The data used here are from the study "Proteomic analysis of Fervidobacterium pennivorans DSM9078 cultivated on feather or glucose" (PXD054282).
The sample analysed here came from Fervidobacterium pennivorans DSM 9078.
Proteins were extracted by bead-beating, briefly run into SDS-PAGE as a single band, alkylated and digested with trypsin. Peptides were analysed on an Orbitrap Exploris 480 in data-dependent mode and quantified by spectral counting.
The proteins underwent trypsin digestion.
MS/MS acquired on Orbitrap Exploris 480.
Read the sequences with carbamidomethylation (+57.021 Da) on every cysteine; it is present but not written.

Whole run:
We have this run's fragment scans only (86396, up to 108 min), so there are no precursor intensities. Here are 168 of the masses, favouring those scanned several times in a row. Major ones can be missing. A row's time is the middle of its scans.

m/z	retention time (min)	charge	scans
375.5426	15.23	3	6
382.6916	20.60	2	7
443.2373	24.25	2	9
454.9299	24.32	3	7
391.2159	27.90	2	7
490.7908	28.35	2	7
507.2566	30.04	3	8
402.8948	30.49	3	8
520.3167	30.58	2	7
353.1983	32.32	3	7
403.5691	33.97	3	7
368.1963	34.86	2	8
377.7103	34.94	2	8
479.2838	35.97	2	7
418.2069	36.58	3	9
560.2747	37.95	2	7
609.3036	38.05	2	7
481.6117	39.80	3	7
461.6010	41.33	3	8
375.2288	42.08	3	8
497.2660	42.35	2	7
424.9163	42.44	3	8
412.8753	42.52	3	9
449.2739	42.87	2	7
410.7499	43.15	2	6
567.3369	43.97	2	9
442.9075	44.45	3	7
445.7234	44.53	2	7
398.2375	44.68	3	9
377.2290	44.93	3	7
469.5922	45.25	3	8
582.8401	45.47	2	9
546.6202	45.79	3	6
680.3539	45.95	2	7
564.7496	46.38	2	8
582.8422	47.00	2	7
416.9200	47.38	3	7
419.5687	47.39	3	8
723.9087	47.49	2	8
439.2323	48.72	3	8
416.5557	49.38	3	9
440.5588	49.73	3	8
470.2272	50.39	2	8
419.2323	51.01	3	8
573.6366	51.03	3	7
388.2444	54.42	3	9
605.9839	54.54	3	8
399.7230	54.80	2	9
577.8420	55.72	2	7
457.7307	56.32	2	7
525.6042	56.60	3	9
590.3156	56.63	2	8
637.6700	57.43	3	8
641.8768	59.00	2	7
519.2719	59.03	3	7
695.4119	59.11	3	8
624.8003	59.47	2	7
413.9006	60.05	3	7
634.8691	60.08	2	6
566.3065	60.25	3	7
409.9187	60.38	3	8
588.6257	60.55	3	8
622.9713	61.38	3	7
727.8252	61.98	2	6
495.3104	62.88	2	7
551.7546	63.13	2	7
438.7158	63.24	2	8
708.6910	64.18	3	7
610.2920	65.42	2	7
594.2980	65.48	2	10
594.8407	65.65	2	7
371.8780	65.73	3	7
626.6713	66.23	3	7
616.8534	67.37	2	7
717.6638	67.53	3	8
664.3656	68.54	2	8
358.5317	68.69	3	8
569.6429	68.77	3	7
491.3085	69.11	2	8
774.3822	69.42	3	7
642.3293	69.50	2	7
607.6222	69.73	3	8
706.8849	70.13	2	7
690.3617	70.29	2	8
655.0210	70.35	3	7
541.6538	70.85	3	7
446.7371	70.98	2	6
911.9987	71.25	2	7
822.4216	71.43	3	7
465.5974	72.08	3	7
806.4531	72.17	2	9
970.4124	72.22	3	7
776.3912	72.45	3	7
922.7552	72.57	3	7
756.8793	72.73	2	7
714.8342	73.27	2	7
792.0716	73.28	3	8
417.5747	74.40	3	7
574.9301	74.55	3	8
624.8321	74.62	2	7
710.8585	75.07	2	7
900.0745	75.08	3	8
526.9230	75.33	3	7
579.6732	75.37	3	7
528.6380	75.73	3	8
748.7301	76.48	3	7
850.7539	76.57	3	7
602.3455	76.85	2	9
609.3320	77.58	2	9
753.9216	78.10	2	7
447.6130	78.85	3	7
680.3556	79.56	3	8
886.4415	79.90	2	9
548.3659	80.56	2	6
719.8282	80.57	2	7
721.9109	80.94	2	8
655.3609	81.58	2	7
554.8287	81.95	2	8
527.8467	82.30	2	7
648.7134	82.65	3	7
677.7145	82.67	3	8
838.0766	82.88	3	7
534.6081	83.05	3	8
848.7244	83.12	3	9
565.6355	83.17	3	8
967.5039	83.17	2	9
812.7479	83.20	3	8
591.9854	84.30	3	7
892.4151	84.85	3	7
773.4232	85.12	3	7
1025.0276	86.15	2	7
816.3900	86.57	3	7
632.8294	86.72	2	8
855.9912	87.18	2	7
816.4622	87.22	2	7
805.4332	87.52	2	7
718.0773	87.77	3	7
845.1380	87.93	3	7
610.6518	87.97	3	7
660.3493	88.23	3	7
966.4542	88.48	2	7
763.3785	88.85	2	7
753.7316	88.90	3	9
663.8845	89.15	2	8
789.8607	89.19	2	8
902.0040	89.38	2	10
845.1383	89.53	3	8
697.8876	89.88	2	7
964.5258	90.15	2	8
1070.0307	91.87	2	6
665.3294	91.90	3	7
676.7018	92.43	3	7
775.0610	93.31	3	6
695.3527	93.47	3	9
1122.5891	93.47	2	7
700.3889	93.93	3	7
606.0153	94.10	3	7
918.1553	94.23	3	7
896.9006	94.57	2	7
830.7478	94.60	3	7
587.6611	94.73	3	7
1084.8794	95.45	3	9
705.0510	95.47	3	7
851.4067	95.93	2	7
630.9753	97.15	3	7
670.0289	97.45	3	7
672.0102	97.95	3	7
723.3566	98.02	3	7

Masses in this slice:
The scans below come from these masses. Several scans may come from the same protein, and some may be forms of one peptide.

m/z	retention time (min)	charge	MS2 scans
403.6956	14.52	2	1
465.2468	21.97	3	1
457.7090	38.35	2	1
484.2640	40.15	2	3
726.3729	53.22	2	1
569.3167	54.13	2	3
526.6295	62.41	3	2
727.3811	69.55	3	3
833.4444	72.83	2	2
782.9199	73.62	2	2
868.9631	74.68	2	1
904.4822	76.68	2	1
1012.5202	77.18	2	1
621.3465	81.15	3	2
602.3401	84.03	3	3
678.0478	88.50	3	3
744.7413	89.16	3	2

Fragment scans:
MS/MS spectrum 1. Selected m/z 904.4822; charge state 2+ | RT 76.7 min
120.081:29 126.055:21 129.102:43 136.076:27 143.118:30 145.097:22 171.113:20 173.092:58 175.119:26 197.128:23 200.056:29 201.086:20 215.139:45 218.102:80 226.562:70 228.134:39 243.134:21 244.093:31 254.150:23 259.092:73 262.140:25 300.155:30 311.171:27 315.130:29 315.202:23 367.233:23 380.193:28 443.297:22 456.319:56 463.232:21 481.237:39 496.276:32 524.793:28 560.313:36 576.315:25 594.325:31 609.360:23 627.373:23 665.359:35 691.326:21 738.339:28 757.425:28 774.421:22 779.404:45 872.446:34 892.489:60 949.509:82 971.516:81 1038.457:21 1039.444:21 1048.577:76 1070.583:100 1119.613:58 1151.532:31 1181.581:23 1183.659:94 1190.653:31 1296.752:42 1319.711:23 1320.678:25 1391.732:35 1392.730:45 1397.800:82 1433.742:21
Candidate sequences:
* LEHTIANLGVAAENLTAA [confident]
From: Flagellin (Ferpe_1849, H9UEF6)
Fragment assignments: [(262.14, "y3"), (243.13, "b2"), (380.19, "b3"), (481.24, "b4"), (594.33, "b5"), (665.36, "b6"), (779.40, "b7"), (892.49, "b8"), (949.51, "b9"), (1048.58, "b10"), (524.79, "b10^2+"), (1119.61, "b11"), (560.31, "b11^2+"), (1190.65, "b12"), (1433.74, "b14"), (774.42, "y16-H2O^2+"), (463.23, "b4-H2O"), (576.32, "b5-H2O"), (215.14, "a2"), (228.13, "int. GVA"), (315.13, "int. AEN")]

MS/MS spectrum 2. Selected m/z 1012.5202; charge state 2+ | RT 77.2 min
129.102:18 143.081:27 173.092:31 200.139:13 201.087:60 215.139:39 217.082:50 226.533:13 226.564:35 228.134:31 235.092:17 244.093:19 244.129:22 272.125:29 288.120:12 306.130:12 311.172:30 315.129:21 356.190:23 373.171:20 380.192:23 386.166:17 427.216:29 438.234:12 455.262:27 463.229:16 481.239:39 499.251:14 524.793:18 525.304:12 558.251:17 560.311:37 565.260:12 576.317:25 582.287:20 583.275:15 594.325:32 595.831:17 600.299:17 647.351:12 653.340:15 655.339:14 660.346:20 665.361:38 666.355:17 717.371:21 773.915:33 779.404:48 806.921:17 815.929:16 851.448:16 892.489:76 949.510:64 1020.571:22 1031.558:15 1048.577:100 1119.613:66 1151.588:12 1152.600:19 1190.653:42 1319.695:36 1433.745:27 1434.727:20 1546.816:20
Relative to scan 1, the neutral mass is about 216.08 Da heavier. The peaks in common include scan 1's b8, b9, b10, b10^2+, b11, b11^2+, b12 and b14.
Candidate sequences:
* LEHTIANLGVAAENLTAAES [confident]
From: Flagellin (Ferpe_1849, H9UEF6)
Fragment assignments: [(235.09, "y2"), (306.13, "y3"), (380.19, "b3"), (481.24, "b4"), (594.33, "b5"), (665.36, "b6"), (779.40, "b7"), (892.49, "b8"), (949.51, "b9"), (1048.58, "b10"), (524.79, "b10^2+"), (1119.61, "b11"), (560.31, "b11^2+"), (1190.65, "b12"), (595.83, "b12^2+"), (1319.70, "b13"), (660.35, "b13^2+"), (1433.75, "b14"), (717.37, "b14^2+"), (1546.82, "b15"), (773.92, "b15^2+"), (217.08, "y2-H2O"), (288.12, "y3-H2O"), (463.23, "b4-H2O"), (576.32, "b5-H2O"), (647.35, "b6-H2O"), (1031.56, "b10-NH3"), (815.93, "b16-NH3^2+"), (851.45, "b17-NH3^2+"), (215.14, "a2"), (143.08, "int. AA"), (173.09, "int. TA"), (200.14, "int. NL-CO"), (201.09, "int. AE"), (228.13, "int. NL"), (244.09, "int. EN"), (244.13, "int. TAA"), (272.13, "int. AAE"), (315.13, "int. AEN"), (356.19, "int. ANLG"), (373.17, "int. TAAE"), (386.17, "int. AAEN")]

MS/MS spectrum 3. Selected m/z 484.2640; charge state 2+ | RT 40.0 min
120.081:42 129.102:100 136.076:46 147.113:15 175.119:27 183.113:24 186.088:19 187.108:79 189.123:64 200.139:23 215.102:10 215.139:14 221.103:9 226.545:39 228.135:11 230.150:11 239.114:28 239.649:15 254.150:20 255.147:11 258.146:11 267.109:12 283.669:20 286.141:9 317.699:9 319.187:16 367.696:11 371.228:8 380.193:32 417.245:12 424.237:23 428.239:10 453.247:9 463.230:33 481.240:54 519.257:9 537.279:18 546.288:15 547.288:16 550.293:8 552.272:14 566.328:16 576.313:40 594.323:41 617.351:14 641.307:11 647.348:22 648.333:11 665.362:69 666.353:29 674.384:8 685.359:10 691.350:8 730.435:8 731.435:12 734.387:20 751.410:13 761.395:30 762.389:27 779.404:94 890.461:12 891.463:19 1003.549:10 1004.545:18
Relative to scan 1, the neutral mass is about 840.44 Da lighter. The peaks in common include scan 1's b3, b4, b5, b6 and b7.
Candidate sequences:
* LEHTIANLG [confident]
From: Flagellin (Ferpe_1849, H9UEF6)
Fragment assignments: [(189.12, "y2"), (380.19, "b3"), (481.24, "b4"), (594.32, "b5"), (665.36, "b6"), (779.40, "b7"), (286.14, "y3-NH3"), (463.23, "b4-H2O"), (576.31, "b5-H2O"), (647.35, "b6-H2O"), (761.40, "b7-H2O"), (215.14, "a2"), (453.25, "a4"), (566.33, "a5"), (751.41, "a7")]

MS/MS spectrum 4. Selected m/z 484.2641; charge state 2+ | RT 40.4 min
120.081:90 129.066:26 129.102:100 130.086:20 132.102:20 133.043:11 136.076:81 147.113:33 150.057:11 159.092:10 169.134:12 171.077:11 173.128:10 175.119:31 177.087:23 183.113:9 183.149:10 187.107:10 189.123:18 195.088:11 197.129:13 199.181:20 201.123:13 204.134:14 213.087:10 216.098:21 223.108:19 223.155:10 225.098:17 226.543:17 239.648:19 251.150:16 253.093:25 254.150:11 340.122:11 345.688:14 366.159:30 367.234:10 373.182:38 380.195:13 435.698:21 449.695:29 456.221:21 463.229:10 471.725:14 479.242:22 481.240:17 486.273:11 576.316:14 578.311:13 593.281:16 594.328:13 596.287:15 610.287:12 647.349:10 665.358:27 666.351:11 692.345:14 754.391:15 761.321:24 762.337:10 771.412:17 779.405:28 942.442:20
The same precursor as scan 3 and at about the same time. The peaks in common include that scan's b3, b4, b5, b6, b7 and y2.
Candidate sequences:
* LEHTIANLG [likely]
From: Flagellin (Ferpe_1849, H9UEF6), if the peptide is right
Fragment assignments: [(189.12, "y2"), (380.20, "b3"), (481.24, "b4"), (594.33, "b5"), (665.36, "b6"), (779.41, "b7"), (463.23, "b4-H2O"), (576.32, "b5-H2O"), (647.35, "b6-H2O")]

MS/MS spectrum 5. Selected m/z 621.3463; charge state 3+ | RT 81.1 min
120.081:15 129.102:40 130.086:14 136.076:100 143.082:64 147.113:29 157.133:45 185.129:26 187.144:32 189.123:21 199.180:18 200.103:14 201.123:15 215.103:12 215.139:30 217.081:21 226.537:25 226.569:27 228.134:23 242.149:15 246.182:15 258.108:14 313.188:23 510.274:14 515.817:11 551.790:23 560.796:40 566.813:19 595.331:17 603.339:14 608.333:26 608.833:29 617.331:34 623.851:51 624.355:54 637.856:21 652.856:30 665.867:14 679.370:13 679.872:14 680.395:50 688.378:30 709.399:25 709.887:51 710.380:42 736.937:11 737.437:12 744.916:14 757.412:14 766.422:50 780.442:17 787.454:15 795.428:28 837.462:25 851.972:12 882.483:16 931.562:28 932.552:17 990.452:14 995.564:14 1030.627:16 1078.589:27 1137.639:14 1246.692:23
Candidate sequences:
* AALGAIQNRLEHTIANLG [probable]
From: Flagellin (Ferpe_1849, H9UEF6)
Fragment assignments: [(189.12, "y2"), (143.08, "b2"), (313.19, "b4"), (1137.64, "b11"), (637.86, "b12^2+"), (688.38, "b13^2+"), (744.92, "b14^2+"), (780.44, "b15^2+"), (837.46, "b16^2+"), (766.42, "y14-H2O^2+"), (795.43, "y15-NH3^2+"), (851.97, "y16-NH3^2+"), (608.33, "b7-NH3"), (679.37, "b13-H2O^2+"), (679.87, "b13-NH3^2+"), (242.15, "int. ALG")]

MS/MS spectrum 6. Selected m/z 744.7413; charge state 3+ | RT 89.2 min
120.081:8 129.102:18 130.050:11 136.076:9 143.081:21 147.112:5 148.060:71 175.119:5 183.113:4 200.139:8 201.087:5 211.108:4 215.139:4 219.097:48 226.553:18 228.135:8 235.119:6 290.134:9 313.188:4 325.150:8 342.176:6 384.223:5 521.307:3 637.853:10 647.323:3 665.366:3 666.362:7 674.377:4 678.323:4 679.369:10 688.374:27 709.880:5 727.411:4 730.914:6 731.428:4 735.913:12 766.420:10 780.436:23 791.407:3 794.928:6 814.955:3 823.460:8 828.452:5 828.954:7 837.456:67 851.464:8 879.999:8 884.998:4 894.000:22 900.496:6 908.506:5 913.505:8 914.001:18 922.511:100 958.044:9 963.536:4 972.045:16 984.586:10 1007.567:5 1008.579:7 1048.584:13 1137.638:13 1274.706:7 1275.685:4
Against scan 5, this peptide measures about 370.18 Da heavier. The peaks in common include scan 5's b2, b4, b11, b12^2+, b13^2+, b15^2+ and b16^2+.
Candidate sequences:
* AALGAIQNRLEHTIANLGVAAE [confident]
From: Flagellin (Ferpe_1849, H9UEF6)
Fragment assignments: [(148.06, "y1"), (219.10, "y2"), (290.13, "y3"), (143.08, "b2"), (313.19, "b4"), (384.22, "b5"), (1137.64, "b11"), (1274.71, "b12"), (637.85, "b12^2+"), (688.37, "b13^2+"), (780.44, "b15^2+"), (837.46, "b16^2+"), (894.00, "b17^2+"), (922.51, "b18^2+"), (972.05, "b19^2+"), (1007.57, "b20^2+"), (130.05, "y1-H2O"), (201.09, "y2-H2O"), (679.37, "b13-H2O^2+"), (735.91, "b14-H2O^2+"), (828.45, "b16-H2O^2+"), (885.00, "b17-H2O^2+"), (913.51, "b18-H2O^2+"), (914.00, "b18-NH3^2+"), (963.54, "b19-NH3^2+"), (200.14, "int. NL-CO"), (215.14, "int. TI"), (228.14, "int. NL"), (828.95, "b16-H2O^2+ isotope")]

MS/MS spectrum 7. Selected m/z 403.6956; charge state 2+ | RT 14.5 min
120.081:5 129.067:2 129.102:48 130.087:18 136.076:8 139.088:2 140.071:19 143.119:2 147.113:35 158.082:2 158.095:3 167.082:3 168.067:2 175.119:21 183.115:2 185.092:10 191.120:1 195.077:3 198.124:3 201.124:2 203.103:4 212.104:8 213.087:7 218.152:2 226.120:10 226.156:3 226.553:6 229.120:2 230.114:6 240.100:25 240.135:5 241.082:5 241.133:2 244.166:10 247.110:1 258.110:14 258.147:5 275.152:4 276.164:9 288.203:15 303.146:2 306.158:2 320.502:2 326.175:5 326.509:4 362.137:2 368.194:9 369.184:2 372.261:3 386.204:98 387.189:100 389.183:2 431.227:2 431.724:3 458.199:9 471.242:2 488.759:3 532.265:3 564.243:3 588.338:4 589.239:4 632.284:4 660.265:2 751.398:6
Candidate sequences:
* RDADMAK [possible]
From: Flagellin (Ferpe_1849, H9UEF6), if the peptide is right
Fragment assignments: [(147.11, "y1"), (218.15, "y2"), (458.20, "b4"), (589.24, "b5"), (129.10, "y1-H2O"), (130.09, "y1-NH3"), (201.12, "y2-NH3")]

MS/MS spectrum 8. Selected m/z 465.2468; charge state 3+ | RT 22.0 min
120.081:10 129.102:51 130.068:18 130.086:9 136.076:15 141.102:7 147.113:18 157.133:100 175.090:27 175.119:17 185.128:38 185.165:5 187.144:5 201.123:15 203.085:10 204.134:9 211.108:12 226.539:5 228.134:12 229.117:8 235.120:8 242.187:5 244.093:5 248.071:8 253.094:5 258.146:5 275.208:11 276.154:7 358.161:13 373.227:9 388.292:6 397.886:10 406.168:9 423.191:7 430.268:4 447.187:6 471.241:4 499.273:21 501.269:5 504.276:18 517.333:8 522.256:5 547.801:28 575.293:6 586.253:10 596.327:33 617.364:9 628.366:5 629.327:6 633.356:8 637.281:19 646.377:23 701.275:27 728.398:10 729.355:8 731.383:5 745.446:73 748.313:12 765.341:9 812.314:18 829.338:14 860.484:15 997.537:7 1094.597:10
Candidate sequences: unassigned

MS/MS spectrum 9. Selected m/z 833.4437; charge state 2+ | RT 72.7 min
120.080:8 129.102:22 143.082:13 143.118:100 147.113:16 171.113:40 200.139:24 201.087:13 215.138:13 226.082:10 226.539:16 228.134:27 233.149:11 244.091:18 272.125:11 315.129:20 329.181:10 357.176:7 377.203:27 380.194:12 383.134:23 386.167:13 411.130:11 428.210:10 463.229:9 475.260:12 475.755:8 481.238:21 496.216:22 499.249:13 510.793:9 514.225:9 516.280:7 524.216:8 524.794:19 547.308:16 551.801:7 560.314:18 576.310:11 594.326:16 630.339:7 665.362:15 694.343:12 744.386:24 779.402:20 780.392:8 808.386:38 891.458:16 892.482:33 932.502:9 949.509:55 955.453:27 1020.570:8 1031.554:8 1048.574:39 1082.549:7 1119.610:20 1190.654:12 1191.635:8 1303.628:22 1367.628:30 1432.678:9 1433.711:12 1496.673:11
Against scan 1, the neutral mass is about 142.08 Da lighter. The peaks in common include scan 1's b8, b9, b10, b10^2+, b11, b11^2+, b12 and b14.
Candidate sequences:
* LEHTIANLGVAAENLT [confident]
From: Flagellin (Ferpe_1849, H9UEF6)
Fragment assignments: [(233.15, "y2"), (380.19, "b3"), (481.24, "b4"), (594.33, "b5"), (665.36, "b6"), (779.40, "b7"), (892.48, "b8"), (949.51, "b9"), (475.26, "b9^2+"), (1048.57, "b10"), (524.79, "b10^2+"), (1119.61, "b11"), (560.31, "b11^2+"), (1190.65, "b12"), (1433.71, "b14"), (329.18, "y3-H2O"), (463.23, "b4-H2O"), (576.31, "b5-H2O"), (1031.55, "b10-NH3"), (516.28, "b10-NH3^2+"), (551.80, "b11-NH3^2+"), (215.14, "a2"), (228.13, "int. GVA"), (272.13, "int. AAE"), (315.13, "int. AEN"), (357.18, "int. ENL"), (386.17, "int. AAEN"), (428.21, "int. AENL")]

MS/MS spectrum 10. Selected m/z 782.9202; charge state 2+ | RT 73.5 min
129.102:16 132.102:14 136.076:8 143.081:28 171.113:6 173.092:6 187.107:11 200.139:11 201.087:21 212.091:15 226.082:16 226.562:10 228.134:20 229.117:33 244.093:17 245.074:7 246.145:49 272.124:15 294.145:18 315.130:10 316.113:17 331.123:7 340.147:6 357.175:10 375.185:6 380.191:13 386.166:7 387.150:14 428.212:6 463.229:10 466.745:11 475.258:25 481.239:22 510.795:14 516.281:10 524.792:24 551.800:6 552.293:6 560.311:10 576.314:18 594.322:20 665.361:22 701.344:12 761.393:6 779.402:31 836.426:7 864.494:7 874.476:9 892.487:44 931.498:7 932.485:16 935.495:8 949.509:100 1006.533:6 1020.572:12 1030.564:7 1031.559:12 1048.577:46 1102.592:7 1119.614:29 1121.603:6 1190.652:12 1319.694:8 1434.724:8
Against scan 9, the neutral mass is about 101.05 Da lighter. The peaks in common include that scan's b8, b9, b9^2+, b10, b10^2+, b11, b11^2+ and b12. Moved by the same mass: scan 9's y2 to 132.10 (y1 here).
Candidate sequences:
* LEHTIANLGVAAENL [confident]
From: Flagellin (Ferpe_1849, H9UEF6)
Fragment assignments: [(132.10, "y1"), (246.15, "y2"), (375.19, "y3"), (380.19, "b3"), (481.24, "b4"), (594.32, "b5"), (665.36, "b6"), (779.40, "b7"), (892.49, "b8"), (949.51, "b9"), (475.26, "b9^2+"), (1048.58, "b10"), (524.79, "b10^2+"), (1119.61, "b11"), (560.31, "b11^2+"), (1190.65, "b12"), (1319.69, "b13"), (228.13, "y2-H2O"), (229.12, "y2-NH3"), (357.18, "y3-H2O"), (428.21, "y4-H2O"), (1434.72, "y14-NH3"), (463.23, "b4-H2O"), (576.31, "b5-H2O"), (761.39, "b7-H2O"), (874.48, "b8-H2O"), (931.50, "b9-H2O"), (932.49, "b9-NH3"), (466.75, "b9-NH3^2+"), (1030.56, "b10-H2O"), (1031.56, "b10-NH3"), (516.28, "b10-NH3^2+"), (1102.59, "b11-NH3"), (551.80, "b11-NH3^2+"), (864.49, "a8"), (143.08, "int. AA"), (171.11, "int. LG"), (173.09, "int. AE-CO"), (201.09, "int. AE"), (226.08, "int. EN-H2O"), (244.09, "int. EN"), (272.12, "int. AAE"), (315.13, "int. AEN"), (386.17, "int. AAEN")]

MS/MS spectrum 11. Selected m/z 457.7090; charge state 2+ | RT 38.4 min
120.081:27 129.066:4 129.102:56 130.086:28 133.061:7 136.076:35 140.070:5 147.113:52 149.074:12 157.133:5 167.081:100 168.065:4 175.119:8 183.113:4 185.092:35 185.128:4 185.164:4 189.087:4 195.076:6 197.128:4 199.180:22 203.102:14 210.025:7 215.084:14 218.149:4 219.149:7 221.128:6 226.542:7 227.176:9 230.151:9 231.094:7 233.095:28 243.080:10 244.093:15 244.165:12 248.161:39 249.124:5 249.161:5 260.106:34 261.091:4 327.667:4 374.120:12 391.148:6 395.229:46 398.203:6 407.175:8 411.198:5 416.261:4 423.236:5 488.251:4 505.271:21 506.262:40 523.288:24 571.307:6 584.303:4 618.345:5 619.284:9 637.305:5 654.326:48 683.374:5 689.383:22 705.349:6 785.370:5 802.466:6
Candidate sequences:
* EMMQFTK [confident]
From: Flagellin (Ferpe_1849, H9UEF6)
Fragment assignments: [(147.11, "y1"), (248.16, "y2"), (395.23, "y3"), (523.29, "y4"), (654.33, "y5"), (327.67, "y5^2+"), (785.37, "y6"), (261.09, "b2"), (129.10, "y1-H2O"), (130.09, "y1-NH3"), (230.15, "y2-H2O"), (506.26, "y4-NH3"), (637.31, "y5-NH3"), (243.08, "b2-H2O"), (374.12, "b3-H2O"), (233.10, "a2"), (221.13, "int. FT-CO"), (249.12, "int. FT"), (260.11, "int. MQ"), (391.15, "int. MMQ"), (407.18, "int. MQF"), (120.08, "immonium F")]

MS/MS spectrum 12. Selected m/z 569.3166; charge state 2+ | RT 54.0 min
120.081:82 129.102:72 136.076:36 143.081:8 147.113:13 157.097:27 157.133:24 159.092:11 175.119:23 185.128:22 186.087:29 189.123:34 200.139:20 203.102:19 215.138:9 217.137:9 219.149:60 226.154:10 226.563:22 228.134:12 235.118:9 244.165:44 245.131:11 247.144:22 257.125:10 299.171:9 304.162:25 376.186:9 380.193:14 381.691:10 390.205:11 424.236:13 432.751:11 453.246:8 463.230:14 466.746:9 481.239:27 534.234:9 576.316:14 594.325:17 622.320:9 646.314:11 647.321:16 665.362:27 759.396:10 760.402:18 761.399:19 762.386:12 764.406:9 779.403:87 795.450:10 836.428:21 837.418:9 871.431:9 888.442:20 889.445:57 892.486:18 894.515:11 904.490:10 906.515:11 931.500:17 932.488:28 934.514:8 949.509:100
Against scan 3, this peptide measures about 170.11 Da heavier. Shared peaks include scan 3's b3, b4, b5, b6 and b7.
Candidate sequences:
* LEHTIANLGVA [confident]
From: Flagellin (Ferpe_1849, H9UEF6)
Fragment assignments: [(189.12, "y2"), (380.19, "b3"), (481.24, "b4"), (594.33, "b5"), (665.36, "b6"), (779.40, "b7"), (390.21, "b7^2+"), (892.49, "b8"), (949.51, "b9"), (228.13, "y3-H2O"), (463.23, "b4-H2O"), (576.32, "b5-H2O"), (761.40, "b7-H2O"), (762.39, "b7-NH3"), (381.69, "b7-NH3^2+"), (931.50, "b9-H2O"), (932.49, "b9-NH3"), (466.75, "b9-NH3^2+"), (215.14, "a2"), (453.25, "a4"), (299.17, "int. IAN")]

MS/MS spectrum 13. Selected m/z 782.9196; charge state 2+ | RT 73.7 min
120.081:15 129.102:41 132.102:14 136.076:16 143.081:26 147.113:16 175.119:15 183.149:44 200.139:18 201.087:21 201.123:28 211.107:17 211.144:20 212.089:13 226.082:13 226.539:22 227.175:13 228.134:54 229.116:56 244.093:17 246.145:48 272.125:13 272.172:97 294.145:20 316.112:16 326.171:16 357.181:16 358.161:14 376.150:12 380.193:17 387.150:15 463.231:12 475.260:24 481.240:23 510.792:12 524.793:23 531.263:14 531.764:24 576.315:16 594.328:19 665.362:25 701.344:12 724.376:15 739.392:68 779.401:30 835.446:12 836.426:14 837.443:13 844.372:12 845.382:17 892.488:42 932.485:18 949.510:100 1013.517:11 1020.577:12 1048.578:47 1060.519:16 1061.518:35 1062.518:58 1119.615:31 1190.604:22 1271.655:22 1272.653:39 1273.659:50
The same precursor as scan 10 and at about the same time. Shared peaks include scan 10's b8, b9, b9^2+, b10, b10^2+, b11, y1 and y2.
Candidate sequences:
* LEHTIANLGVAAENL [confident]
From: Flagellin (Ferpe_1849, H9UEF6)
Fragment assignments: [(132.10, "y1"), (246.15, "y2"), (380.19, "b3"), (481.24, "b4"), (594.33, "b5"), (665.36, "b6"), (779.40, "b7"), (892.49, "b8"), (949.51, "b9"), (475.26, "b9^2+"), (1048.58, "b10"), (524.79, "b10^2+"), (1119.62, "b11"), (228.13, "y2-H2O"), (229.12, "y2-NH3"), (357.18, "y3-H2O"), (358.16, "y3-NH3"), (463.23, "b4-H2O"), (576.32, "b5-H2O"), (932.49, "b9-NH3"), (1020.58, "a10"), (272.13, "int. AAE")]

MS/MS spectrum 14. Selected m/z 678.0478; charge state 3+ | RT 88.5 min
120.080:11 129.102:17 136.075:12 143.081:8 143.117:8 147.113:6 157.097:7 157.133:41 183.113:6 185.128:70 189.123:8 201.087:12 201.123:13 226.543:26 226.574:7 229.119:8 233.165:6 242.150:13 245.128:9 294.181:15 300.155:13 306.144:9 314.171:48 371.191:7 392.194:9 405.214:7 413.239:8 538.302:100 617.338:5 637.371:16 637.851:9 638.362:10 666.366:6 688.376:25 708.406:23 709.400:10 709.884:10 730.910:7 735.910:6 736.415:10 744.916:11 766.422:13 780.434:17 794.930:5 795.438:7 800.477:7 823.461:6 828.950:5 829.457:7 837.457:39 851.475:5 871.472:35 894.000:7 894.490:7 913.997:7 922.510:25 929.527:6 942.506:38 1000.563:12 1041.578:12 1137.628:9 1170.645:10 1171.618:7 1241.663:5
Against scan 5, this peptide measures about 170.10 Da heavier. Shared peaks include that scan's b2, b11, b12^2+, b13^2+, b14^2+, b15^2+ and b16^2+.
Candidate sequences:
* AALGAIQNRLEHTIANLGVA [probable]
From: Flagellin (Ferpe_1849, H9UEF6)
Fragment assignments: [(189.12, "y2"), (143.08, "b2"), (1137.63, "b11"), (637.85, "b12^2+"), (688.38, "b13^2+"), (744.92, "b14^2+"), (780.43, "b15^2+"), (837.46, "b16^2+"), (894.00, "b17^2+"), (922.51, "b18^2+"), (638.36, "y12-H2O^2+"), (851.48, "y16-H2O^2+"), (735.91, "b14-H2O^2+"), (828.95, "b16-NH3^2+"), (914.00, "b18-NH3^2+"), (242.15, "int. ALG"), (736.42, "b14-H2O^2+ isotope"), (829.46, "b16-NH3^2+ isotope")]

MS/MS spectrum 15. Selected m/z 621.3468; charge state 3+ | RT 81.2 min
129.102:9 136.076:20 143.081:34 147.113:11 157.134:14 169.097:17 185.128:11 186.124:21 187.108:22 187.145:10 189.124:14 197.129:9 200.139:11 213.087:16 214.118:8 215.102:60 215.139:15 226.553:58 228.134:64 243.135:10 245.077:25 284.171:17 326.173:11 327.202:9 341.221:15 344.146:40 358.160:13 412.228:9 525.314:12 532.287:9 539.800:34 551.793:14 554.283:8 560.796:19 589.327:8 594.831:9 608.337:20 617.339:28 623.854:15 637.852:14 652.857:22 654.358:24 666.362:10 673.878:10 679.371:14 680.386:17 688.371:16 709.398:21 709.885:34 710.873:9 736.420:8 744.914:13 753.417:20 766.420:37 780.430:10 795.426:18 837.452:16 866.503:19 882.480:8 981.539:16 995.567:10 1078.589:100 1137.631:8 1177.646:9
Candidate sequences:
* VDEILNVPDLVEIQHK as its M+1 isotope [probable]
From: DNA-directed RNA polymerase subunit beta (rpoB, H9UF09)
Fragment assignments: [(147.11, "y1"), (284.17, "y2"), (412.23, "y3"), (525.31, "y4"), (654.36, "y5"), (753.42, "y6"), (866.50, "y7"), (981.54, "y8"), (1078.59, "y9"), (539.80, "y9^2+"), (1177.65, "y10"), (589.33, "y10^2+"), (215.10, "b2"), (344.15, "b3"), (129.10, "y1-H2O"), (637.85, "y11-NH3^2+"), (187.11, "a2"), (326.17, "int. PDL"), (327.20, "int. LNV"), (358.16, "int. DEI"), (554.28, "int. PDLVE")]

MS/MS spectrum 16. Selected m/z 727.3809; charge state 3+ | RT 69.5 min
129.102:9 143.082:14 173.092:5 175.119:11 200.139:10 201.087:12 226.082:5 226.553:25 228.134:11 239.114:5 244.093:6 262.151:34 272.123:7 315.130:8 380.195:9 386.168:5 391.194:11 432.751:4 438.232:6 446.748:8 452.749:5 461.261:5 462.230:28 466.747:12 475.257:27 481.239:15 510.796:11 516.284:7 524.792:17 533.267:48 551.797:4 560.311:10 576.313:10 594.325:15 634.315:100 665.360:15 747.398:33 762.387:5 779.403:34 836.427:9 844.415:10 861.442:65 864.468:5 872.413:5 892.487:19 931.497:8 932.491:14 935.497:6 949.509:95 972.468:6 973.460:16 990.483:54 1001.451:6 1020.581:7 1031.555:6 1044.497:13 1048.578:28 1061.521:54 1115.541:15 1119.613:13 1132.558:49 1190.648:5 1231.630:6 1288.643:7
Relative to scan 2, this peptide measures about 156.10 Da heavier. Recurring here: scan 2's b7, b8, b9, b10, b10^2+, b11, b11^2+ and b12. Moved by the same mass: that scan's y2 to 391.19 (y3 here), y3 to 462.23 (y4 here).
Candidate sequences:
* LEHTIANLGVAAENLTAAESR [confident]
From: Flagellin (Ferpe_1849, H9UEF6)
Fragment assignments: [(175.12, "y1"), (262.15, "y2"), (391.19, "y3"), (462.23, "y4"), (533.27, "y5"), (634.32, "y6"), (747.40, "y7"), (861.44, "y8"), (990.48, "y9"), (1061.52, "y10"), (1132.56, "y11"), (1231.63, "y12"), (1288.64, "y13"), (380.20, "b3"), (481.24, "b4"), (594.33, "b5"), (665.36, "b6"), (779.40, "b7"), (892.49, "b8"), (446.75, "b8^2+"), (949.51, "b9"), (475.26, "b9^2+"), (1048.58, "b10"), (524.79, "b10^2+"), (1119.61, "b11"), (560.31, "b11^2+"), (1190.65, "b12"), (844.42, "y8-NH3"), (972.47, "y9-H2O"), (973.46, "y9-NH3"), (1044.50, "y10-NH3"), (1115.54, "y11-NH3"), (576.31, "b5-H2O"), (438.23, "b8-NH3^2+"), (931.50, "b9-H2O"), (932.49, "b9-NH3"), (466.75, "b9-NH3^2+"), (1031.56, "b10-NH3"), (516.28, "b10-NH3^2+"), (551.80, "b11-NH3^2+"), (1020.58, "a10"), (143.08, "int. AA"), (173.09, "int. TA"), (200.14, "int. NL-CO"), (201.09, "int. AE"), (226.08, "int. EN-H2O"), (228.13, "int. NL"), (239.11, "int. HT"), (244.09, "int. EN"), (272.12, "int. AAE"), (315.13, "int. AEN"), (386.17, "int. AAEN")]

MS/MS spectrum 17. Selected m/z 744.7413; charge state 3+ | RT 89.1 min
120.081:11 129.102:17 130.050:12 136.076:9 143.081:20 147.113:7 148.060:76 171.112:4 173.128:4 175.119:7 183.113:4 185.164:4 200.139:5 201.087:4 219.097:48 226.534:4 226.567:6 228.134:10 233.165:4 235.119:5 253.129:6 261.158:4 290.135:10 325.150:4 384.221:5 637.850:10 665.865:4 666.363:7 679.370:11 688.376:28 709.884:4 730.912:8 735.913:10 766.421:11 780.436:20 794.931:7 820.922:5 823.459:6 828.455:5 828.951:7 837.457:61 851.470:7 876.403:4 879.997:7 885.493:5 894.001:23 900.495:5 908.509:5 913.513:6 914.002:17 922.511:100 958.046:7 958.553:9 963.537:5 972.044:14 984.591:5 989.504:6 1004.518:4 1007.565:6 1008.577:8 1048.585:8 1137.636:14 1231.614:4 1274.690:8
Same precursor as scan 6 and at about the same time. Recurring here: scan 6's b16^2+, b17^2+, b18^2+, b19^2+, b20^2+, y1, y2 and y3.
Candidate sequences:
* AALGAIQNRLEHTIANLGVAAE [confident]
From: Flagellin (Ferpe_1849, H9UEF6)
Fragment assignments: [(148.06, "y1"), (219.10, "y2"), (290.14, "y3"), (143.08, "b2"), (384.22, "b5"), (1137.64, "b11"), (1274.69, "b12"), (637.85, "b12^2+"), (688.38, "b13^2+"), (780.44, "b15^2+"), (837.46, "b16^2+"), (894.00, "b17^2+"), (922.51, "b18^2+"), (972.04, "b19^2+"), (1007.57, "b20^2+"), (130.05, "y1-H2O"), (201.09, "y2-H2O"), (679.37, "b13-H2O^2+"), (735.91, "b14-H2O^2+"), (828.46, "b16-H2O^2+"), (828.95, "b16-NH3^2+"), (885.49, "b17-NH3^2+"), (913.51, "b18-H2O^2+"), (914.00, "b18-NH3^2+"), (963.54, "b19-NH3^2+"), (171.11, "int. LG"), (200.14, "int. NL-CO"), (228.13, "int. NL")]

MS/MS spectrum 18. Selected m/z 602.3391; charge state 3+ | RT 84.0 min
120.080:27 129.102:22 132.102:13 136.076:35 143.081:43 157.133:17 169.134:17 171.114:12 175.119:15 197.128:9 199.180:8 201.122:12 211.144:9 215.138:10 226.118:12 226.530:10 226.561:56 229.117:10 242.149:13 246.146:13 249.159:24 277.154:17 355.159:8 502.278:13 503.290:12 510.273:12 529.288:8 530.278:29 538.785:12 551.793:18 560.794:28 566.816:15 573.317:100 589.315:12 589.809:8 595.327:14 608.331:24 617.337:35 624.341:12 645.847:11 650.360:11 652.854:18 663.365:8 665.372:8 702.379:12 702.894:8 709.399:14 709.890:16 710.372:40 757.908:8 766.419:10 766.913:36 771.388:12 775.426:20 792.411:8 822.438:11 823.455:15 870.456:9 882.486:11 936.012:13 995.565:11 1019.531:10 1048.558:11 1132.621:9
Candidate sequences:
* AALGAIQNRLEHTIANL [likely]
From: Flagellin (Ferpe_1849, H9UEF6), if the peptide is right
Fragment assignments: [(132.10, "y1"), (246.15, "y2"), (775.43, "y14^2+"), (143.08, "b2"), (229.12, "y2-NH3"), (650.36, "y6-H2O"), (645.85, "y11-H2O^2+"), (702.38, "y12-H2O^2+"), (702.89, "y12-NH3^2+"), (766.42, "y14-H2O^2+"), (766.91, "y14-NH3^2+"), (823.46, "y15-NH3^2+"), (608.33, "b7-NH3"), (242.15, "int. ALG")]

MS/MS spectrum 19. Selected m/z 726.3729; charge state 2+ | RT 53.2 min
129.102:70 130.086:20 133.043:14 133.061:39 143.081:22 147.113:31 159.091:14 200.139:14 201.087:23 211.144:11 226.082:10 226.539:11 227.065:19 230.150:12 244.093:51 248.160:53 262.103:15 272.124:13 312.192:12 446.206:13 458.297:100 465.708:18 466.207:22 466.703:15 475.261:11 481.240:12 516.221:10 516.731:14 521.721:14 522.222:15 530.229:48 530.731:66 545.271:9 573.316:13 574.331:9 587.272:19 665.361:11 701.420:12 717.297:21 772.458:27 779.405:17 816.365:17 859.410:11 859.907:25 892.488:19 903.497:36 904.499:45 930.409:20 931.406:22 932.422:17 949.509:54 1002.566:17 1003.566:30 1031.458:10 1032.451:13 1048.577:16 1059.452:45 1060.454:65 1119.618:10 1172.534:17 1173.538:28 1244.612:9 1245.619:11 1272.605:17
Compared with scan 13, this peptide measures about 113.09 Da lighter. Shared peaks include that scan's b4, b6, b7, b8, b9, b9^2+, b10 and b11.
Candidate sequences:
* LEHTIANLGVAAEN [probable]
From: Flagellin (Ferpe_1849, H9UEF6)
Fragment assignments: [(133.06, "y1"), (262.10, "y2"), (481.24, "b4"), (665.36, "b6"), (779.41, "b7"), (892.49, "b8"), (949.51, "b9"), (475.26, "b9^2+"), (1048.58, "b10"), (1119.62, "b11"), (244.09, "y2-H2O")]

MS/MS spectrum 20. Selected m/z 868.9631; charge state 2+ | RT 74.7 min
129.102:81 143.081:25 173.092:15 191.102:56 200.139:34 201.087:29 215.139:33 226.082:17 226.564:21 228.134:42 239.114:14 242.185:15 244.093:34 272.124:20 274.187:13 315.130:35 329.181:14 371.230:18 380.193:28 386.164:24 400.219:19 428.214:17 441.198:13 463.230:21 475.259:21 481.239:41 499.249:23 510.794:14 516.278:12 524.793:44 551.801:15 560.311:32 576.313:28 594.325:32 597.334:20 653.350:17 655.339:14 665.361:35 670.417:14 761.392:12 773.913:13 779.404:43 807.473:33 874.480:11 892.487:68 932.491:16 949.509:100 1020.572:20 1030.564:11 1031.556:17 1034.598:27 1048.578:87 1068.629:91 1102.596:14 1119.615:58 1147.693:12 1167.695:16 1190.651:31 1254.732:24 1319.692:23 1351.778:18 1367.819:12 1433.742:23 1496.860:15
Compared with scan 1, this peptide measures about 71.04 Da lighter. The peaks in common include scan 1's b8, b9, b10, b10^2+, b11, b11^2+, b12 and b14. Moved by the same mass: that scan's y3 to 191.10 (y2 here).
Candidate sequences:
* LEHTIANLGVAAENLTA [confident]
From: Flagellin (Ferpe_1849, H9UEF6)
Fragment assignments: [(191.10, "y2"), (380.19, "b3"), (481.24, "b4"), (594.33, "b5"), (665.36, "b6"), (779.40, "b7"), (892.49, "b8"), (949.51, "b9"), (475.26, "b9^2+"), (1048.58, "b10"), (524.79, "b10^2+"), (1119.62, "b11"), (560.31, "b11^2+"), (1190.65, "b12"), (1319.69, "b13"), (1433.74, "b14"), (773.91, "b15^2+"), (173.09, "y2-H2O"), (400.22, "y4-H2O"), (463.23, "b4-H2O"), (576.31, "b5-H2O"), (761.39, "b7-H2O"), (874.48, "b8-H2O"), (932.49, "b9-NH3"), (1030.56, "b10-H2O"), (1031.56, "b10-NH3"), (516.28, "b10-NH3^2+"), (1102.60, "b11-NH3"), (551.80, "b11-NH3^2+"), (215.14, "a2"), (143.08, "int. AA"), (200.14, "int. NL-CO"), (201.09, "int. AE"), (226.08, "int. EN-H2O"), (228.13, "int. NL"), (239.11, "int. HT"), (244.09, "int. EN"), (272.12, "int. AAE"), (315.13, "int. AEN"), (329.18, "int. NLT"), (386.16, "int. AAEN"), (428.21, "int. AENL")]

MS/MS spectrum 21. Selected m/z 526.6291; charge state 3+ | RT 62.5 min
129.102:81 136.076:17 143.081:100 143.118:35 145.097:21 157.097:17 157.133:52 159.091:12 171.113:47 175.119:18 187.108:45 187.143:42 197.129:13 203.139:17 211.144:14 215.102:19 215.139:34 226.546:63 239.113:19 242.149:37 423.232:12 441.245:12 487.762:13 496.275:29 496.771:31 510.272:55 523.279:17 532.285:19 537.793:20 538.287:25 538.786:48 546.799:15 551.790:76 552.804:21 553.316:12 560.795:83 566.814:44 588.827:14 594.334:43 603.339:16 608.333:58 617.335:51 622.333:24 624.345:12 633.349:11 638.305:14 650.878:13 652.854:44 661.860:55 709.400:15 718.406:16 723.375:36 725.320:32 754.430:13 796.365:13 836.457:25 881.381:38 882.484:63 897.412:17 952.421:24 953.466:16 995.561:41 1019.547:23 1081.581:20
Candidate sequences:
* AALGAIQNRLEHTIA [probable]
From: Flagellin (Ferpe_1849, H9UEF6)
Fragment assignments: [(203.14, "y2"), (441.25, "y4"), (1081.58, "y9"), (633.35, "y11^2+"), (661.86, "y12^2+"), (718.41, "y13^2+"), (143.08, "b2"), (423.23, "y4-H2O"), (532.29, "y9-H2O^2+"), (588.83, "y10-H2O^2+"), (624.35, "y11-H2O^2+"), (652.85, "y12-H2O^2+"), (709.40, "y13-H2O^2+"), (608.33, "b7-NH3"), (242.15, "int. ALG")]

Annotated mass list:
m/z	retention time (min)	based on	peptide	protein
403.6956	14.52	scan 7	RDADMAK (uncertain)	Flagellin (H9UEF6), if the peptide is right
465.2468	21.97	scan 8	unassigned	-
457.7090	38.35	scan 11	EMMQFTK	Flagellin (H9UEF6)
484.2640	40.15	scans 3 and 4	LEHTIANLG	Flagellin (H9UEF6)
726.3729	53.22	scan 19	LEHTIANLGVAAEN	Flagellin (H9UEF6)
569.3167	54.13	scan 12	LEHTIANLGVA	Flagellin (H9UEF6)
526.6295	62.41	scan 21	AALGAIQNRLEHTIA	Flagellin (H9UEF6)
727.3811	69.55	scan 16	LEHTIANLGVAAENLTAAESR	Flagellin (H9UEF6)
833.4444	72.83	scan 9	LEHTIANLGVAAENLT	Flagellin (H9UEF6)
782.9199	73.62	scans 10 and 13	LEHTIANLGVAAENL	Flagellin (H9UEF6)
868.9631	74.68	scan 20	LEHTIANLGVAAENLTA	Flagellin (H9UEF6)
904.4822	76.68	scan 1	LEHTIANLGVAAENLTAA	Flagellin (H9UEF6)
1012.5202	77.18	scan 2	LEHTIANLGVAAENLTAAES	Flagellin (H9UEF6)
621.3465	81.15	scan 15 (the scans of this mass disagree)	VDEILNVPDLVEIQHK as its M+1 isotope	rpoB
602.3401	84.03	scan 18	AALGAIQNRLEHTIANL (uncertain)	Flagellin (H9UEF6), if the peptide is right
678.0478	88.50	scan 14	AALGAIQNRLEHTIANLGVA	Flagellin (H9UEF6)
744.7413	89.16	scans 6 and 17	AALGAIQNRLEHTIANLGVAAE	Flagellin (H9UEF6)

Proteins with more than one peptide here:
- Scans 1, 2, 3, 5, 6, 9, 10, 11, 12, 13, 14, 16, 17, 19, 20 and 21: 14 peptides of Flagellin (Ferpe_1849, H9UEF6). These scans cover residues 317-346 and 355-361 of its 388 residues. Scans 4, 7 and 18 may belong here too.